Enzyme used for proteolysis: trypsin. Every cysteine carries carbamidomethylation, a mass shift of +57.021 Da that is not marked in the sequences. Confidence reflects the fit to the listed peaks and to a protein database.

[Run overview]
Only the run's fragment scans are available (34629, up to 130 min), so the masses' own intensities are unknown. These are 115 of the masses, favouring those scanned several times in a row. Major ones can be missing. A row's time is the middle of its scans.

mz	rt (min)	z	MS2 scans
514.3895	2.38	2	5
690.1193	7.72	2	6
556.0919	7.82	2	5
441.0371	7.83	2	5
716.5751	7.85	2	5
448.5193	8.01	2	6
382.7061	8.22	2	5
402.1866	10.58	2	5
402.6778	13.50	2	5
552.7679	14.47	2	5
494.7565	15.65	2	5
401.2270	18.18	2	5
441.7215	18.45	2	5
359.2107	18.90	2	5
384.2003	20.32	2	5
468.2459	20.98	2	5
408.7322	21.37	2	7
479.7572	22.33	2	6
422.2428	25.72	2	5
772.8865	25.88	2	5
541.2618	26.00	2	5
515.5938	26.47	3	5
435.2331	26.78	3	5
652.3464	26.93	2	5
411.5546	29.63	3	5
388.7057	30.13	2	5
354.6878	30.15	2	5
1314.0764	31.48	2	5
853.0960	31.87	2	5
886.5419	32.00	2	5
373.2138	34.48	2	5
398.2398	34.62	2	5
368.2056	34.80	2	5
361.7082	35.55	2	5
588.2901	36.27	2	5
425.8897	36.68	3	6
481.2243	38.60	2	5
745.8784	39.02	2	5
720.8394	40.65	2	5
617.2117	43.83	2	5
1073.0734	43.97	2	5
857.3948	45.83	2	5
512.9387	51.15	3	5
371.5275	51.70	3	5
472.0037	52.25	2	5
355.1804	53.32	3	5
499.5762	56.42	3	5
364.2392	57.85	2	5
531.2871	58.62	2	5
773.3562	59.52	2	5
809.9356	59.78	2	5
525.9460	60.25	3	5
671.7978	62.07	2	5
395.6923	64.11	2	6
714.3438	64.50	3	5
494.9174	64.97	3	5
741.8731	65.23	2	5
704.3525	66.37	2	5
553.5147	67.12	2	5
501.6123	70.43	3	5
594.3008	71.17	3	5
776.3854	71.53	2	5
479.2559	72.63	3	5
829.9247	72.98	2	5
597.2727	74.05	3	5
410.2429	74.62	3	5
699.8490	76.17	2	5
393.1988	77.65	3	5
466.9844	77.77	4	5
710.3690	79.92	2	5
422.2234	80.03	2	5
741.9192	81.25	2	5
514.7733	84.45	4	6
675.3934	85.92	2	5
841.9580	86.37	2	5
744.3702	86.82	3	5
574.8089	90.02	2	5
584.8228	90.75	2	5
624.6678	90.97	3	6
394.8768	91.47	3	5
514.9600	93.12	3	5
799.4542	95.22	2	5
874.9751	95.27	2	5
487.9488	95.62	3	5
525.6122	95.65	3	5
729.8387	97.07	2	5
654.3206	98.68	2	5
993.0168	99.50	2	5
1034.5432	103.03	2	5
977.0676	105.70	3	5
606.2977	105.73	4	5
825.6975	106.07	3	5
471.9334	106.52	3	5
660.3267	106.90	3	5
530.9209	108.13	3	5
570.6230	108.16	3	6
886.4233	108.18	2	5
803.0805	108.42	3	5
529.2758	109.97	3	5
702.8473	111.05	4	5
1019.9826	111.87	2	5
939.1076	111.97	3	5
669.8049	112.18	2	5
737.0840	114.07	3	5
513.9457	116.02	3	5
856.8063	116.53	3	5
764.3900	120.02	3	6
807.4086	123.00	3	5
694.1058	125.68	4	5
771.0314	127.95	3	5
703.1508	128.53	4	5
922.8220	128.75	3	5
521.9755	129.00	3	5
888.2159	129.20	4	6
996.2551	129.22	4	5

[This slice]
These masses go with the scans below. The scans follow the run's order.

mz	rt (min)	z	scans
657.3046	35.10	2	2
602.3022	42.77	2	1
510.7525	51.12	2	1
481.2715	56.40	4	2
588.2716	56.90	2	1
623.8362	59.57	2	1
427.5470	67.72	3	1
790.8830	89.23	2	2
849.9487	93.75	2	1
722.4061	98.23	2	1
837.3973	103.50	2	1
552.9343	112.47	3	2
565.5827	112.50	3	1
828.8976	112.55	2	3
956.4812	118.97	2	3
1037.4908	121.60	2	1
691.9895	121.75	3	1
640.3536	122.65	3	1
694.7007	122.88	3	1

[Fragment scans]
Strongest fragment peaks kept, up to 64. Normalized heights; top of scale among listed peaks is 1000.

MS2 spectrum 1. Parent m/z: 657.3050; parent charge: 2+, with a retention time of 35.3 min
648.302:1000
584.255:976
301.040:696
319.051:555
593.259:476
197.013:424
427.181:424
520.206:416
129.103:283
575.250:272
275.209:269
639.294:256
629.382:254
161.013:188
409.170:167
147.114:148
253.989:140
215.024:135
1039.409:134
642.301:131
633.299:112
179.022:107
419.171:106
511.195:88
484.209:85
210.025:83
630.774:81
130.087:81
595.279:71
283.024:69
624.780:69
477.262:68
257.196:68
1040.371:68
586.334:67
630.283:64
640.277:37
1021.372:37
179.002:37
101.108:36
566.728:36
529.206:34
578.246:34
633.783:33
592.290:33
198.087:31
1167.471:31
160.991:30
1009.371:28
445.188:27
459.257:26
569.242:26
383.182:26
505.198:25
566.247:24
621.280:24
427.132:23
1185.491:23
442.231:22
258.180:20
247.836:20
Fragment matches: no ion series assigned
Best candidate: no confident match

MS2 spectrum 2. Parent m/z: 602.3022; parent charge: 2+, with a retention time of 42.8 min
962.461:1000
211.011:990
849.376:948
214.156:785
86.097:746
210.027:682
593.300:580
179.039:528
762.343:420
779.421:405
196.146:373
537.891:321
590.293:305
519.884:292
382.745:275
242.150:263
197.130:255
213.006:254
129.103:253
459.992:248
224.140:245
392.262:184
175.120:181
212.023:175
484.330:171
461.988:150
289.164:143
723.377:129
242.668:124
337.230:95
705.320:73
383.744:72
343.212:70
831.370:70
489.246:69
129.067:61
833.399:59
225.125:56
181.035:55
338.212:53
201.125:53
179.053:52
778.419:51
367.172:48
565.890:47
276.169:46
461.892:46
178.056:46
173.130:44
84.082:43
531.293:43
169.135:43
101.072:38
Fragment matches: 175.120: y1 +R | 289.164: y2 +N | 489.246: y4 +AE | 590.293: y5 +T | 705.320: y6 +D | 762.343: y7 +G | 849.376: y8 +S | 962.461: y9 +L | 242.150: b2 +QI | 831.370: y8-18 | 224.140: b2-18 | 225.125: b2-17 | 337.230: b3-18 | 338.212: b3-17 | 101.072: a1 | 214.156: a2 | 593.300: parent-18^2 | 173.130: int. LS-28 | 201.125: int. LS | 86.097: immonium L/I
Best candidate: QILSGDTAENR
Probability correct: 0.99

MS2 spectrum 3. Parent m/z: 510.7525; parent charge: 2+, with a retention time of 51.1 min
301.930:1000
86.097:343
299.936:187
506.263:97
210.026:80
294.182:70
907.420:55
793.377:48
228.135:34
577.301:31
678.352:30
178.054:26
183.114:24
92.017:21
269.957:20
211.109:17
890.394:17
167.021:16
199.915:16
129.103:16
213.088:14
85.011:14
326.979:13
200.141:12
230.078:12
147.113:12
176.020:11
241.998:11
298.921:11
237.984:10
Fragment matches: 147.113: y1 +K | 294.182: y2 +F | 506.263: y4 +PD | 577.301: y5 +A | 678.352: y6 +T | 793.377: y7 +D | 907.420: y8 +N | 228.135: b2 +IN | 129.103: y1-18 | 890.394: y8-17 | 211.109: b2-17 | 200.141: a2 | 86.097: immonium L/I
Best candidate: INDTAPDFK
Probability correct: 0.99

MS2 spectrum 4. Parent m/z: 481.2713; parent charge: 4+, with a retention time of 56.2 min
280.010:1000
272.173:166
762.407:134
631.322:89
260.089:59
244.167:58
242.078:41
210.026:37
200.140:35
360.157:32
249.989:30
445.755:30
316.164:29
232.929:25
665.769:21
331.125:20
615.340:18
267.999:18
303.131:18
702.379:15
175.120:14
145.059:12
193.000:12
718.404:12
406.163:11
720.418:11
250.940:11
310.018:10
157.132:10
Fragment matches: no ion series assigned
Best candidate: unidentified

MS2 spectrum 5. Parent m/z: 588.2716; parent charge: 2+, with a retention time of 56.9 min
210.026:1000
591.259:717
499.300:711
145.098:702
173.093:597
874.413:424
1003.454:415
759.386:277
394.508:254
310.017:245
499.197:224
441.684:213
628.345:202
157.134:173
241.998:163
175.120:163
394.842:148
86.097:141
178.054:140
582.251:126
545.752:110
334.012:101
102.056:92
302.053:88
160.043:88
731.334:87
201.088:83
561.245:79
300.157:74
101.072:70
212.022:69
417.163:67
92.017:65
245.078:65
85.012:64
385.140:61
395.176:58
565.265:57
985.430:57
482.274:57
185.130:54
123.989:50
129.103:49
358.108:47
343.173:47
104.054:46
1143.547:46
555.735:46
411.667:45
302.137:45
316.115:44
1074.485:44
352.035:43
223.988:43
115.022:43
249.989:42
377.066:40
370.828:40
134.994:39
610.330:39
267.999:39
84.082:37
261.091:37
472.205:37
Fragment matches: 175.120: y1 +R | 499.300: y4 +PNL | 628.345: y5 +E | 759.386: y6 +M | 874.413: y7 +D | 1003.454: y8 +E | 1074.485: y9 +A | 173.093: b2 +TA | 302.137: b3 +E | 417.163: b4 +D | 482.274: y4-17 | 610.330: y5-18 | 145.098: a2 | 201.088: int. AE | 245.078: int. ED | 261.091: int. ME | 316.115: int. AED | 86.097: immonium L/I | 102.056: immonium E | 104.054: immonium M
Best candidate: TAEDMEPNLR
Probability correct: 0.99

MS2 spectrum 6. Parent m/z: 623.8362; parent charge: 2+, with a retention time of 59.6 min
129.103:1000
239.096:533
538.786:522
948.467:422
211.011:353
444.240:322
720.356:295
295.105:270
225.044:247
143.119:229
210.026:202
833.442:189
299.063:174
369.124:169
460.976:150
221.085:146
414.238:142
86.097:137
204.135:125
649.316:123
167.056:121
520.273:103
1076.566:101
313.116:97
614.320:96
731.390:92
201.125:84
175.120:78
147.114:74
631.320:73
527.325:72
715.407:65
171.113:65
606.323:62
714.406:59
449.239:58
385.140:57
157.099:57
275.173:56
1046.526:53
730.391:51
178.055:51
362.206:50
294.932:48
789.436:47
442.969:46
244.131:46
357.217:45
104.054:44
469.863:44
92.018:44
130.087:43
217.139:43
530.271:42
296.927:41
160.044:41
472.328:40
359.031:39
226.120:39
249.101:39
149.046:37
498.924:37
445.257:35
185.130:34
Fragment matches: 147.114: y1 +K | 204.135: y2 +G | 275.173: y3 +A | 362.206: y4 +S | 449.239: y5 +S | 520.273: y6 +A | 649.316: y7 +E | 720.356: y8 +A | 833.442: y9 +L | 948.467: y10 +D | 1076.566: y11 +K | 538.786: y11^2 | 171.113: b2 +GI | 414.238: b4 +KD | 527.325: b5 +L | 129.103: y1-18 | 130.087: y1-17 | 530.271: y11-17^2 | 143.119: a2 | 357.217: int. IKD | 86.097: immonium L/I
Best candidate: GIKDLAEASSAGK
Probability correct: 0.99
Probable co-eluting peptide: QASDIVADAAQR (2+, m/z 622.82): 175.120: y1 | 445.257: y4 | 614.320: b6 | 631.320: y6 | 730.391: y7

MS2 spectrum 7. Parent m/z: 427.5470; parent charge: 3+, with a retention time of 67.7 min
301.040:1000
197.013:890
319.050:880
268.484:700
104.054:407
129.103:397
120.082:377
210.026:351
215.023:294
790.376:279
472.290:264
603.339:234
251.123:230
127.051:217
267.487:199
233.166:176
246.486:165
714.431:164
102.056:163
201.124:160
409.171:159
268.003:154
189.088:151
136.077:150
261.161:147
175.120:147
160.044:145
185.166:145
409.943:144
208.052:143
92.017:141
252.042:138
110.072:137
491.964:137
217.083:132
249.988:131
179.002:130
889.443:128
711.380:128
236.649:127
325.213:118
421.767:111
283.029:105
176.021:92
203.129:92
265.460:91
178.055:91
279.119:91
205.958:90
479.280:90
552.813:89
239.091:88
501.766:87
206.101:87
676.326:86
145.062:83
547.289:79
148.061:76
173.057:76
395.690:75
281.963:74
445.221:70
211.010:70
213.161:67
Fragment matches: 547.289: y4 | 676.326: y5 +E | 790.376: y6 +N | 395.690: y6^2 | 889.443: y7 +V | 445.221: y7^2 | 501.766: y8^2 +L | 279.119: b2 +MF | 129.103: y1-18 | 251.123: a2 | 102.056: immonium E | 104.054: immonium M | 120.082: immonium F
Best candidate: MFLVNEEDRK
Probability correct: 0.99

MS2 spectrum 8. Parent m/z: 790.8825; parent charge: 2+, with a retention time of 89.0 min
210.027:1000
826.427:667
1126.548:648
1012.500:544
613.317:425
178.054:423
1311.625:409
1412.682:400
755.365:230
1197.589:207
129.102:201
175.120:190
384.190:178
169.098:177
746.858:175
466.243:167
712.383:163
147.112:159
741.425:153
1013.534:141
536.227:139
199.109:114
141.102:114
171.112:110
Fragment matches: 175.120: y1 +R | 466.243: y3 +YQ | 613.317: y4 +F | 712.383: y5 +V | 826.427: y6 +N | 1012.500: y7 +W | 1126.548: y8 +N | 1197.589: y9 +A | 1311.625: y10 +N | 1412.682: y11 +T | 755.365: y12^2 +P | 169.098: b2 +AP | 384.190: b4 +TN | 746.858: y12-17^2 | 141.102: a2 | 171.112: int. PT-28 | 199.109: int. PT
Best candidate: APTNANWNVFYQR
Probability correct: 0.99

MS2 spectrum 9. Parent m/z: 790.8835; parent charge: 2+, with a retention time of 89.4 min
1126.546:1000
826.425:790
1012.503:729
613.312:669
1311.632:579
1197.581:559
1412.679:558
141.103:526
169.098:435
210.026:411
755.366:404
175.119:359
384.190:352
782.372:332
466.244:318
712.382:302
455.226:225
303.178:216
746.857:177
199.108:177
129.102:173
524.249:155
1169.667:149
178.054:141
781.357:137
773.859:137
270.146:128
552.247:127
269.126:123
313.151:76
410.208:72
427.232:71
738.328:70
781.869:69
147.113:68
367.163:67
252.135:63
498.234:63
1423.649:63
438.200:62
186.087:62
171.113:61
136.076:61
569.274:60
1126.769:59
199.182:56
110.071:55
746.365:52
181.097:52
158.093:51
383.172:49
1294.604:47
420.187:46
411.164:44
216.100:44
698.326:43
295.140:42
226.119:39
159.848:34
The same precursor as scan 8 and at about the same time. The peaks in common include scan 8's y5, y6, y7, y8, y9, y10, y11 and y12^2.
Fragment matches: 175.119: y1 +R | 303.178: y2 +Q | 466.244: y3 +Y | 613.312: y4 +F | 712.382: y5 +V | 826.425: y6 +N | 1012.503: y7 +W | 1126.546: y8 +N | 1197.581: y9 +A | 1311.632: y10 +N | 1412.679: y11 +T | 755.366: y12^2 +P | 169.098: b2 +AP | 270.146: b3 +T | 384.190: b4 +N | 455.226: b5 +A | 569.274: b6 +N | 158.093: y1-17 | 1294.604: y10-17 | 698.326: y11-17^2 | 746.365: y12-18^2 | 746.857: y12-17^2 | 252.135: b3-18 | 367.163: b4-17 | 438.200: b5-17 | 552.247: b6-17 | 738.328: b7-17 | 141.103: a2 | 427.232: a5 | 782.372: parent-17^2 | 171.113: int. PT-28 | 181.097: int. PT-18 | 186.087: int. NA | 199.108: int. PT | 216.100: int. TN | 295.140: int. PTN-18 | 313.151: int. PTN | 410.208: int. VFY | 498.234: int. PTNAN | 524.249: int. NVFY | 136.076: immonium Y
Best candidate: APTNANWNVFYQR
Probability correct: 0.99

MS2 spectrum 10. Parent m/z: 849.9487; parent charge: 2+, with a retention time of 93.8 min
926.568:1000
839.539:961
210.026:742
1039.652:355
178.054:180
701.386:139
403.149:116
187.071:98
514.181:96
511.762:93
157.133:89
Fragment matches: 839.539: y8 | 926.568: y9 +S | 1039.652: y10 +L | 403.149: b4 | 514.181: b5-18 | 187.071: int. GE
Best candidate: SGEEEQLSPGQIALLK
Probability correct: 0.90

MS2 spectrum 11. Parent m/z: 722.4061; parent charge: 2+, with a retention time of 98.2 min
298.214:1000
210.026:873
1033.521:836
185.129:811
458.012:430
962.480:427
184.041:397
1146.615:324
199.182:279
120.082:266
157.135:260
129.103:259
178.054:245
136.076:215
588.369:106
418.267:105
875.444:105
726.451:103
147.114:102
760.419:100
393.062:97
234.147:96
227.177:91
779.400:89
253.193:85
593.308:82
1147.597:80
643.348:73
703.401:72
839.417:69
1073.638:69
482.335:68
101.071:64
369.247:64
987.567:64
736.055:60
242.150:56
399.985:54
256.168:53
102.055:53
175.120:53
Fragment matches: 147.114: y1 +K | 234.147: y2 +S | 418.267: y4 +AL | 588.369: y6 +GL | 703.401: y7 +D | 760.419: y8 +G | 875.444: y9 +D | 962.480: y10 +S | 1033.521: y11 +A | 1146.615: y12 +I | 185.129: b2 +AL | 298.214: b3 +L | 482.335: b5 +IA | 129.103: y1-18 | 157.135: a2 | 199.182: int. LL-28 | 227.177: int. LL | 242.150: int. GLA
Best candidate: ALLIASDGDGLALSK
Probability correct: 0.99

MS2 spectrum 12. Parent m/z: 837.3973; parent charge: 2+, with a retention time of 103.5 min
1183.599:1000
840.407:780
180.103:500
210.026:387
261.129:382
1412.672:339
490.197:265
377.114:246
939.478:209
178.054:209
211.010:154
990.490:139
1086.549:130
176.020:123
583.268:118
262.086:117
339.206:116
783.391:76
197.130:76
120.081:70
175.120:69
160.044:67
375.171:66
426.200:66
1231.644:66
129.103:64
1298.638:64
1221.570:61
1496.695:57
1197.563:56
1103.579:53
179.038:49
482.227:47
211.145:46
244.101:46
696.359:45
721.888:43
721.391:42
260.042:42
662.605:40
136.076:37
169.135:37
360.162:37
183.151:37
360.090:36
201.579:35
Fragment matches: 175.120: y1 +R | 482.227: y3 +FC | 583.268: y4 +T | 696.359: y5 +L | 783.391: y6 +S | 840.407: y7 +G | 939.478: y8 +V | 1086.549: y9 +F | 1183.599: y10 +P | 1298.638: y11 +D | 1412.672: y12 +N | 261.129: b2 +IM[Oxidation] | 375.171: b3 +N | 490.197: b4 +D | 197.130: b2-64 | 426.200: b4-64 | 262.086: int. M[Oxidation]N | 377.114: int. M[Oxidation]ND | 120.081: immonium F
Best candidate: IM[Oxidation]NDPFVGSLTFCR picked at isotope +1
Probability correct: 0.99

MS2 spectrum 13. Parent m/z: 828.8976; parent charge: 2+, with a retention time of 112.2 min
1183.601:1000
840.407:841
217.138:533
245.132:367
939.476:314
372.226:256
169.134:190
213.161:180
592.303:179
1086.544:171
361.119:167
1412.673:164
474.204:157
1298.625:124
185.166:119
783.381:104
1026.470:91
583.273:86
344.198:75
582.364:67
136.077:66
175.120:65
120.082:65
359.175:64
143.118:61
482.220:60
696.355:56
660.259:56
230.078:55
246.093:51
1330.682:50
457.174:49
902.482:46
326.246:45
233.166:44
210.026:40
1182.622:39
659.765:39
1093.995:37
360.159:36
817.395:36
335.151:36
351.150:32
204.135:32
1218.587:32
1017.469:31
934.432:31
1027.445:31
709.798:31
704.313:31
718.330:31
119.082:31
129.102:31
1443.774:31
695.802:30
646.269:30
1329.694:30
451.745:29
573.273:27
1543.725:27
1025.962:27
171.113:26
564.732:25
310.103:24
Fragment matches: 175.120: y1 +R | 335.151: y2 +C | 482.220: y3 +F | 583.273: y4 +T | 696.355: y5 +L | 783.381: y6 +S | 840.407: y7 +G | 939.476: y8 +V | 1086.544: y9 +F | 1183.601: y10 +P | 592.303: y10^2 | 1298.625: y11 +D | 1412.673: y12 +N | 245.132: b2 +IM | 359.175: b3 +N | 474.204: b4 +D | 718.330: b6 +PF | 817.395: b7 +V | 457.174: b4-17 | 217.138: a2 | 230.078: int. ND | 246.093: int. MN | 344.198: int. PFV | 360.159: int. DPF | 361.119: int. MND | 120.082: immonium F
Best candidate: IMNDPFVGSLTFCR
Probability correct: 0.99

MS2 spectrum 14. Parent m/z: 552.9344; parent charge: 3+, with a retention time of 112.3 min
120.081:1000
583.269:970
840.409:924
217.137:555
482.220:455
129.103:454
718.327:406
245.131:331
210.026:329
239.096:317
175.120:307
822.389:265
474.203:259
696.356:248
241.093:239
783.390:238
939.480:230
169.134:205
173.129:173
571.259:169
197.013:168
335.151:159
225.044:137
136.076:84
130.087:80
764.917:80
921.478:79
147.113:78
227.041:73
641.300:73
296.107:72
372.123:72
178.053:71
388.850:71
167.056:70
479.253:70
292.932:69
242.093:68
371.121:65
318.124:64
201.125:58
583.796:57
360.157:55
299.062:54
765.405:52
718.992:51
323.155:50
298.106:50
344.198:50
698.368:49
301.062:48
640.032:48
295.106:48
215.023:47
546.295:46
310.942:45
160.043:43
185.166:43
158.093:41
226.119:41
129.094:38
The same neutral mass as scan 13, in a different charge state and at about the same time. Recurring here: scan 13's y1, y2, y3, y4, y5, y6, y7 and y8.
Fragment matches: 175.120: y1 +R | 335.151: y2 +C | 482.220: y3 +F | 583.269: y4 +T | 696.356: y5 +L | 783.390: y6 +S | 840.409: y7 +G | 939.480: y8 +V | 245.131: b2 +IM | 474.203: b4 +ND | 571.259: b5 +P | 718.327: b6 +F | 158.093: y1-17 | 318.124: y2-17 | 822.389: y7-18 | 921.478: y8-18 | 583.796: y10-17^2 | 641.300: y11-17^2 | 217.137: a2 | 173.129: int. SL-28 | 201.125: int. SL | 344.198: int. PFV | 360.157: int. DPF | 120.081: immonium F
Best candidate: IMNDPFVGSLTFCR
Probability correct: 0.99

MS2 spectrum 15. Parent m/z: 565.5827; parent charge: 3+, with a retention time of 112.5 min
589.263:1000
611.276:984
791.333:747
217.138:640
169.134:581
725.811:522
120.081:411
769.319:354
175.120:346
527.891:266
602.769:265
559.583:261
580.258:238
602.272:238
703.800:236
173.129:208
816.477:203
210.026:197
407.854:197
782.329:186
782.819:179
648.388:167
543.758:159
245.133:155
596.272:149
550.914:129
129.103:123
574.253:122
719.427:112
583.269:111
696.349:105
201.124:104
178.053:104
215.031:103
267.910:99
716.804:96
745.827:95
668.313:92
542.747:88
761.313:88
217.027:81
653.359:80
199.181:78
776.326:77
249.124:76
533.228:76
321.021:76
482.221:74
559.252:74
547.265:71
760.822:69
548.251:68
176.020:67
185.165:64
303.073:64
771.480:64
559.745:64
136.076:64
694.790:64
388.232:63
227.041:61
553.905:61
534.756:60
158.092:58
Fragment matches: 175.120: y1 +R | 482.221: y3 +FC | 583.269: y4 +T | 696.349: y5 +L | 725.811: y12^2 | 791.333: y13^2 +M | 527.891: y13^3 | 245.133: b2 +IM | 158.092: y1-17 | 716.804: y12-18^2 | 782.329: y13-18^2 | 782.819: y13-17^2 | 217.138: a2 | 559.583: parent-18^3 | 120.081: immonium F
Best candidate: IMNDPFVGSLTFCR + a calcium ion in place of two protons (+37.947 Da) (site open)
Probability correct: 0.40

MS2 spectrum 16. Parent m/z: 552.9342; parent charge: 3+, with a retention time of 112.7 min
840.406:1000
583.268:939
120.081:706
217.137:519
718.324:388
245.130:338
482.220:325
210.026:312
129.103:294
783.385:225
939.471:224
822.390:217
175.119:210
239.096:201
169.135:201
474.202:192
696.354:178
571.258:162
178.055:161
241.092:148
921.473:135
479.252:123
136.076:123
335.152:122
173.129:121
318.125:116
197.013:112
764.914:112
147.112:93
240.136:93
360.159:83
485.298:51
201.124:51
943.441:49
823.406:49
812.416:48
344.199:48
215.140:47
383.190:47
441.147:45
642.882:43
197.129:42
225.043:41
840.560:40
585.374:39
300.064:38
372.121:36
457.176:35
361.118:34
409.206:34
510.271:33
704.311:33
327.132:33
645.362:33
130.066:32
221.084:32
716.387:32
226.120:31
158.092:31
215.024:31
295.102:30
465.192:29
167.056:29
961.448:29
Same neutral mass as scan 13, at another charge and at about the same time. Shared peaks include that scan's y1, y2, y3, y4, y5, y6, y7 and y8.
Fragment matches: 175.119: y1 +R | 335.152: y2 +C | 482.220: y3 +F | 583.268: y4 +T | 696.354: y5 +L | 783.385: y6 +S | 840.406: y7 +G | 939.471: y8 +V | 245.130: b2 +IM | 474.202: b4 +ND | 571.258: b5 +P | 718.324: b6 +F | 961.448: b9 +VGS | 158.092: y1-17 | 318.125: y2-17 | 465.192: y3-17 | 383.190: y6-18^2 | 822.390: y7-18 | 921.473: y8-18 | 457.176: b4-17 | 943.441: b9-18 | 217.137: a2 | 173.129: int. SL-28 | 197.129: int. LT-18 | 201.124: int. SL | 215.140: int. LT | 327.132: int. NDP | 344.199: int. PFV | 360.159: int. DPF | 361.118: int. MND | 120.081: immonium F
Best candidate: IMNDPFVGSLTFCR
Probability correct: 0.99

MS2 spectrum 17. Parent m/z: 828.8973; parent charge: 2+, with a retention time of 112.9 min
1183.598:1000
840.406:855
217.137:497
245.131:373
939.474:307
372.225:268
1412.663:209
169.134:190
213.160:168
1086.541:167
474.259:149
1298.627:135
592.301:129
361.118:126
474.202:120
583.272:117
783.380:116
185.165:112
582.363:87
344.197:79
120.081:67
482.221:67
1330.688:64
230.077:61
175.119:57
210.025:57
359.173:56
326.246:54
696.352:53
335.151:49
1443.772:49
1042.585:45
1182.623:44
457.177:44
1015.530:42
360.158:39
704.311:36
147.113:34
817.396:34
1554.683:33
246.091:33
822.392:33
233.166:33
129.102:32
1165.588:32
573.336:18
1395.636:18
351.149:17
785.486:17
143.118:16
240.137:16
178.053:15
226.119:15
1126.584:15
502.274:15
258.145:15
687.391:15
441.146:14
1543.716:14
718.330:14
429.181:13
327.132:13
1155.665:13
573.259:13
The same precursor as scan 13. Recurring here: that scan's y6, y7, y8, y9, y10, y10^2, y11 and y12.
Fragment matches: 175.119: y1 +R | 335.151: y2 +C | 482.221: y3 +F | 583.272: y4 +T | 696.352: y5 +L | 783.380: y6 +S | 840.406: y7 +G | 939.474: y8 +V | 1086.541: y9 +F | 1183.598: y10 +P | 592.301: y10^2 | 1298.627: y11 +D | 1412.663: y12 +N | 1543.716: y13 +M | 245.131: b2 +IM | 359.173: b3 +N | 474.202: b4 +D | 718.330: b6 +PF | 817.396: b7 +V | 822.392: y7-18 | 1165.588: y10-18 | 1395.636: y12-17 | 457.177: b4-17 | 217.137: a2 | 230.077: int. ND | 246.091: int. MN | 327.132: int. NDP | 344.197: int. PFV | 360.158: int. DPF | 361.118: int. MND | 120.081: immonium F
Best candidate: IMNDPFVGSLTFCR
Probability correct: 0.99
Probable co-eluting peptide: GLSDQIEQIVVPTEK (2+, m/z 828.45): 147.113: y1 | 258.145: b3 | 474.259: y4 | 1042.585: y9 | 1155.665: y10

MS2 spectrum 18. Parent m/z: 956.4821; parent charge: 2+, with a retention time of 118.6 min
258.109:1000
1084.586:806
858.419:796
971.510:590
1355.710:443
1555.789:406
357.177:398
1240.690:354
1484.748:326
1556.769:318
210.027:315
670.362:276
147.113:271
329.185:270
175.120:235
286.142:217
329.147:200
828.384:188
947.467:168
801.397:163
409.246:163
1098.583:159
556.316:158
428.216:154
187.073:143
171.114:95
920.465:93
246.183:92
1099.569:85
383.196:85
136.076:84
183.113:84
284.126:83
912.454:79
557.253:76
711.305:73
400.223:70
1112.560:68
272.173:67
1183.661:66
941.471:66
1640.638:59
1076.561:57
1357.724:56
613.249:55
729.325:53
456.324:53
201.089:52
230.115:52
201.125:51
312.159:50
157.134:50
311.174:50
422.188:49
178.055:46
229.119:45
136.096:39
Fragment matches: 147.113: y1 +K | 246.183: y2 +V | 409.246: y3 +Y | 556.316: y4 +F | 670.362: y5 +N | 801.397: y6 +M | 858.419: y7 +G | 971.510: y8 +L | 1084.586: y9 +L | 1183.661: y10 +V | 1240.690: y11 +G | 1355.710: y12 +D | 1484.748: y13 +E | 1555.789: y14 +A | 258.109: b3 +AGE | 357.177: b4 +V | 428.216: b5 +A | 557.253: b6 +E | 828.384: b9 +DGV | 941.471: b10 +L | 912.454: y17-17^2 | 711.305: b8-18 | 230.115: a3 | 329.185: a4 | 400.223: a5 | 947.467: parent-18^2 | 171.114: int. VA | 187.073: int. GE | 201.089: int. AE | 201.125: int. EV-28 | 229.119: int. EV | 286.142: int. GEV | 136.076: immonium Y
Best candidate: AGEVAEDGVLLGMNFYVK
Probability correct: 0.99

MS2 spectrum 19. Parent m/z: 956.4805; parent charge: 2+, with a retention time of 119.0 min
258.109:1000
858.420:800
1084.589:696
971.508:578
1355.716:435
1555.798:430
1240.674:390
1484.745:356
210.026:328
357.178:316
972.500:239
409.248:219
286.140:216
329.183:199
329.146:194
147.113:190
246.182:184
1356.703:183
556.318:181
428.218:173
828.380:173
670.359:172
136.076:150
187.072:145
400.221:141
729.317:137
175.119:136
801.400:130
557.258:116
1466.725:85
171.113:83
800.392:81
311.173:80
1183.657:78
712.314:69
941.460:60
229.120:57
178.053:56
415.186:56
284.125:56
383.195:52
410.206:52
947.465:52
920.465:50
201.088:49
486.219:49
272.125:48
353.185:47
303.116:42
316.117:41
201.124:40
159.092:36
Same precursor as scan 18 and at about the same time. Recurring here: scan 18's y7, y8, y9, y10, y11, y12, y13 and y14.
Fragment matches: 147.113: y1 +K | 246.182: y2 +V | 409.248: y3 +Y | 556.318: y4 +F | 670.359: y5 +N | 801.400: y6 +M | 858.420: y7 +G | 971.508: y8 +L | 1084.589: y9 +L | 1183.657: y10 +V | 1240.674: y11 +G | 1355.716: y12 +D | 1484.745: y13 +E | 1555.798: y14 +A | 258.109: b3 +AGE | 357.178: b4 +V | 428.218: b5 +A | 557.258: b6 +E | 729.317: b8 +DG | 828.380: b9 +V | 941.460: b10 +L | 1466.725: y13-18 | 410.206: b5-18 | 329.183: a4 | 400.221: a5 | 947.465: parent-18^2 | 171.113: int. VA | 187.072: int. GE | 201.088: int. AE | 201.124: int. EV-28 | 229.120: int. EV | 272.125: int. DGV | 286.140: int. GEV | 303.116: int. GMN | 316.117: int. AED | 415.186: int. VAED | 136.076: immonium Y
Best candidate: AGEVAEDGVLLGMNFYVK
Probability correct: 0.99

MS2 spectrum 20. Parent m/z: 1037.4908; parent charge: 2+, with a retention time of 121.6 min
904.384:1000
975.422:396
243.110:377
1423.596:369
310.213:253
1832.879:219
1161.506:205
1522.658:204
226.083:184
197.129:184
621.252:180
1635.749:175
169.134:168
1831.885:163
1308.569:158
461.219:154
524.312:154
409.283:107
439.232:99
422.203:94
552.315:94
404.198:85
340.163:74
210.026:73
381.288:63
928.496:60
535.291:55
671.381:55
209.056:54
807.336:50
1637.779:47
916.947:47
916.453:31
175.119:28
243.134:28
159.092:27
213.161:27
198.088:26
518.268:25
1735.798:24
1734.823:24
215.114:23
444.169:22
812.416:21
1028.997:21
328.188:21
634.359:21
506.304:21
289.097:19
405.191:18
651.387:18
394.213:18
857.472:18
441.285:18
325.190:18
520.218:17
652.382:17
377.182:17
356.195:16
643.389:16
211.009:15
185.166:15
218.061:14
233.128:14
Fragment matches: 404.198: y3 +PCK | 461.219: y4 +G | 621.252: y5 +C | 807.336: y6 +W | 904.384: y7 +P | 975.422: y8 +A | 1161.506: y9 +W | 1308.569: y10 +F | 1423.596: y11 +D | 1522.658: y12 +V | 1635.749: y13 +L | 1734.823: y14 +V | 1831.885: y15 +P | 243.110: b2 +NQ | 340.163: b3 +P | 439.232: b4 +V | 552.315: b5 +L | 651.387: b6 +V | 226.083: b2-17 | 422.203: b4-17 | 535.291: b5-17 | 634.359: b6-17 | 215.114: a2 | 169.134: int. PV-28 | 185.166: int. VL-28 | 197.129: int. PV | 213.161: int. VL | 218.061: int. CG | 310.213: int. PVL | 325.190: int. QPV | 328.188: int. LVD | 405.191: int. FWA | 409.283: int. PVLV | 444.169: int. PWC | 520.218: int. DFWA | 524.312: int. PVLVD | 671.381: int. PVLVDF | 159.092: immonium W | 1832.879: y15 13C
Best candidate: NQPVLVDFWAPWCGPCK
Probability correct: 0.99

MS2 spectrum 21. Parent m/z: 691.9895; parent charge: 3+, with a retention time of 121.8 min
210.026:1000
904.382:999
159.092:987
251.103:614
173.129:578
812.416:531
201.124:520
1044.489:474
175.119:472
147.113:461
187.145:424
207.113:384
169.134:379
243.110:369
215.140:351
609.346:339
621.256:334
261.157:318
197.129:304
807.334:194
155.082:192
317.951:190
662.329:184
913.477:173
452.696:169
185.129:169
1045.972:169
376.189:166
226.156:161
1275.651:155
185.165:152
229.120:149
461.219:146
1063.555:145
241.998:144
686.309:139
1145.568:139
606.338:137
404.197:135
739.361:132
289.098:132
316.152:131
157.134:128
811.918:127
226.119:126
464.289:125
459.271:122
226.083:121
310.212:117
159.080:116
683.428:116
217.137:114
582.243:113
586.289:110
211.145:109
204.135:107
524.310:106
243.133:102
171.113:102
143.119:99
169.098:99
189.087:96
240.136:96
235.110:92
Same neutral mass as scan 20, at another charge and at about the same time. Recurring here: that scan's b2, y3, y4, y5, y6 and y7.
Fragment matches: 147.113: y1 +K | 404.197: y3 +PC | 461.219: y4 +G | 621.256: y5 +C | 807.334: y6 +W | 904.382: y7 +P | 452.696: y7^2 | 243.110: b2 +NQ | 913.477: b8 | 226.083: b2-17 | 310.212: int. PVL | 524.310: int. PVLVD | 159.092: immonium W
Best candidate: NQPVLVDFWAPWCGPCK
Probability correct: 0.90

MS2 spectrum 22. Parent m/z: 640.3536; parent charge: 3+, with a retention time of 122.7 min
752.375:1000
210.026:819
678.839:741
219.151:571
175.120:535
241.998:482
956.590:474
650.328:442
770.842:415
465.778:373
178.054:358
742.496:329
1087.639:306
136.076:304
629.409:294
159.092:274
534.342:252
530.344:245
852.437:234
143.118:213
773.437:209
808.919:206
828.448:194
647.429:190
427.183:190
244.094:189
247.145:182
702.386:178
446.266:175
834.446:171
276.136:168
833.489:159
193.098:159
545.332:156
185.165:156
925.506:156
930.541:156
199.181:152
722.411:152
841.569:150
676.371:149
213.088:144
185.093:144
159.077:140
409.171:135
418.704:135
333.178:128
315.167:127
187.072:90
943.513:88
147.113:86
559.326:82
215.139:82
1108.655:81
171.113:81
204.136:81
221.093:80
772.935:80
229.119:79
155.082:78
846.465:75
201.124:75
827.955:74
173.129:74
Fragment matches: 175.120: y1 +R | 530.344: y4 +NLK | 629.409: y5 +V | 742.496: y6 +L | 841.569: y7 +V | 956.590: y8 +D | 1087.639: y9 +M | 722.411: y13^2 | 772.935: y14^2 +T | 247.145: b2 +VF | 827.955: y15-18^2 | 828.448: y15-17^2 | 219.151: a2 | 244.094: int. GAD
Best candidate: VFQTGADLMDVLVNLKR
Probability correct: 0.99

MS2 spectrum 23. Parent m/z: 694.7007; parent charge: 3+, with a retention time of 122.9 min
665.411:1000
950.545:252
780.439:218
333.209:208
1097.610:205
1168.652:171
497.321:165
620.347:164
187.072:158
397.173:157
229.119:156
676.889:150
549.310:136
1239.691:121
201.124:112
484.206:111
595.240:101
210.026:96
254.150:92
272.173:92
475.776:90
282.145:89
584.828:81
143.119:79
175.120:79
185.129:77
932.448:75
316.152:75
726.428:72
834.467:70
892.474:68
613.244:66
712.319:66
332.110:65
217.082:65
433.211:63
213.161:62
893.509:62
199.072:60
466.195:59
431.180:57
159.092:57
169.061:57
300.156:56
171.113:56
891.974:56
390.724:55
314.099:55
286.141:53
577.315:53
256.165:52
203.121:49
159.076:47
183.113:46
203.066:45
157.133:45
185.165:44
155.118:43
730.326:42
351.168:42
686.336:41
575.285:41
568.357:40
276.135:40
Fragment matches: 175.120: y1 +R | 272.173: y2 +P | 497.321: y4 +PK | 568.357: y5 +A | 665.411: y6 +P | 333.209: y6^2 | 780.439: y7 +D | 390.724: y7^2 | 950.545: y9 +GI | 475.776: y9^2 | 1097.610: y10 +F | 549.310: y10^2 | 1168.652: y11 +A | 584.828: y11^2 | 1239.691: y12 +A | 620.347: y12^2 | 676.889: y13^2 +L | 726.428: y14^2 +V | 834.467: y16^2 +SE | 891.974: y17^2 +D | 187.072: b2 +EG | 300.156: b3 +L | 730.326: b7 | 169.061: b2-18 | 282.145: b3-18 | 397.173: b4-18 | 484.206: b5-18 | 613.244: b6-18 | 712.319: b7-18 | 159.076: a2 | 143.119: int. GL-28 | 157.133: int. LA-28 | 171.113: int. GL | 185.129: int. LA | 185.165: int. VL-28 | 199.072: int. SE-18 | 201.124: int. LD-28 | 203.066: int. DS | 213.161: int. VL | 217.082: int. SE | 229.119: int. LD | 256.165: int. LAA | 276.135: int. AFG | 286.141: int. GLD | 314.099: int. DSE-18 | 316.152: int. LDS | 332.110: int. DSE | 431.180: int. DSEV | 433.211: int. FGID | 892.474: y17^2 13C
Best candidate: EGLDSEVLAAFGIDPAPKPR
Probability correct: 0.99

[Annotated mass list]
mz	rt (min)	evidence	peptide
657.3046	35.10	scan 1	not assigned
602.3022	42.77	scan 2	QILSGDTAENR
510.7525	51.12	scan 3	INDTAPDFK
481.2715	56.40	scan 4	not assigned
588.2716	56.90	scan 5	TAEDMEPNLR
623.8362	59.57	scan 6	GIKDLAEASSAGK
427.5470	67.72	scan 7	MFLVNEEDRK
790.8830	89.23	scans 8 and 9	APTNANWNVFYQR
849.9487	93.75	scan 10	SGEEEQLSPGQIALLK
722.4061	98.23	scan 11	ALLIASDGDGLALSK
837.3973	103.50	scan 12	IM[Oxidation]NDPFVGSLTFCR picked at isotope +1
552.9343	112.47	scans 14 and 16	IMNDPFVGSLTFCR
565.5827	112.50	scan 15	IMNDPFVGSLTFCR and a calcium ion in place of two protons (+37.947 Da), position not fixed by the fragments (only a guess)
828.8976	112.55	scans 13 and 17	IMNDPFVGSLTFCR
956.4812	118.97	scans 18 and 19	AGEVAEDGVLLGMNFYVK
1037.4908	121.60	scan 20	NQPVLVDFWAPWCGPCK
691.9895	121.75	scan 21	NQPVLVDFWAPWCGPCK
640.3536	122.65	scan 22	VFQTGADLMDVLVNLKR
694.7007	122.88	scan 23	EGLDSEVLAAFGIDPAPKPR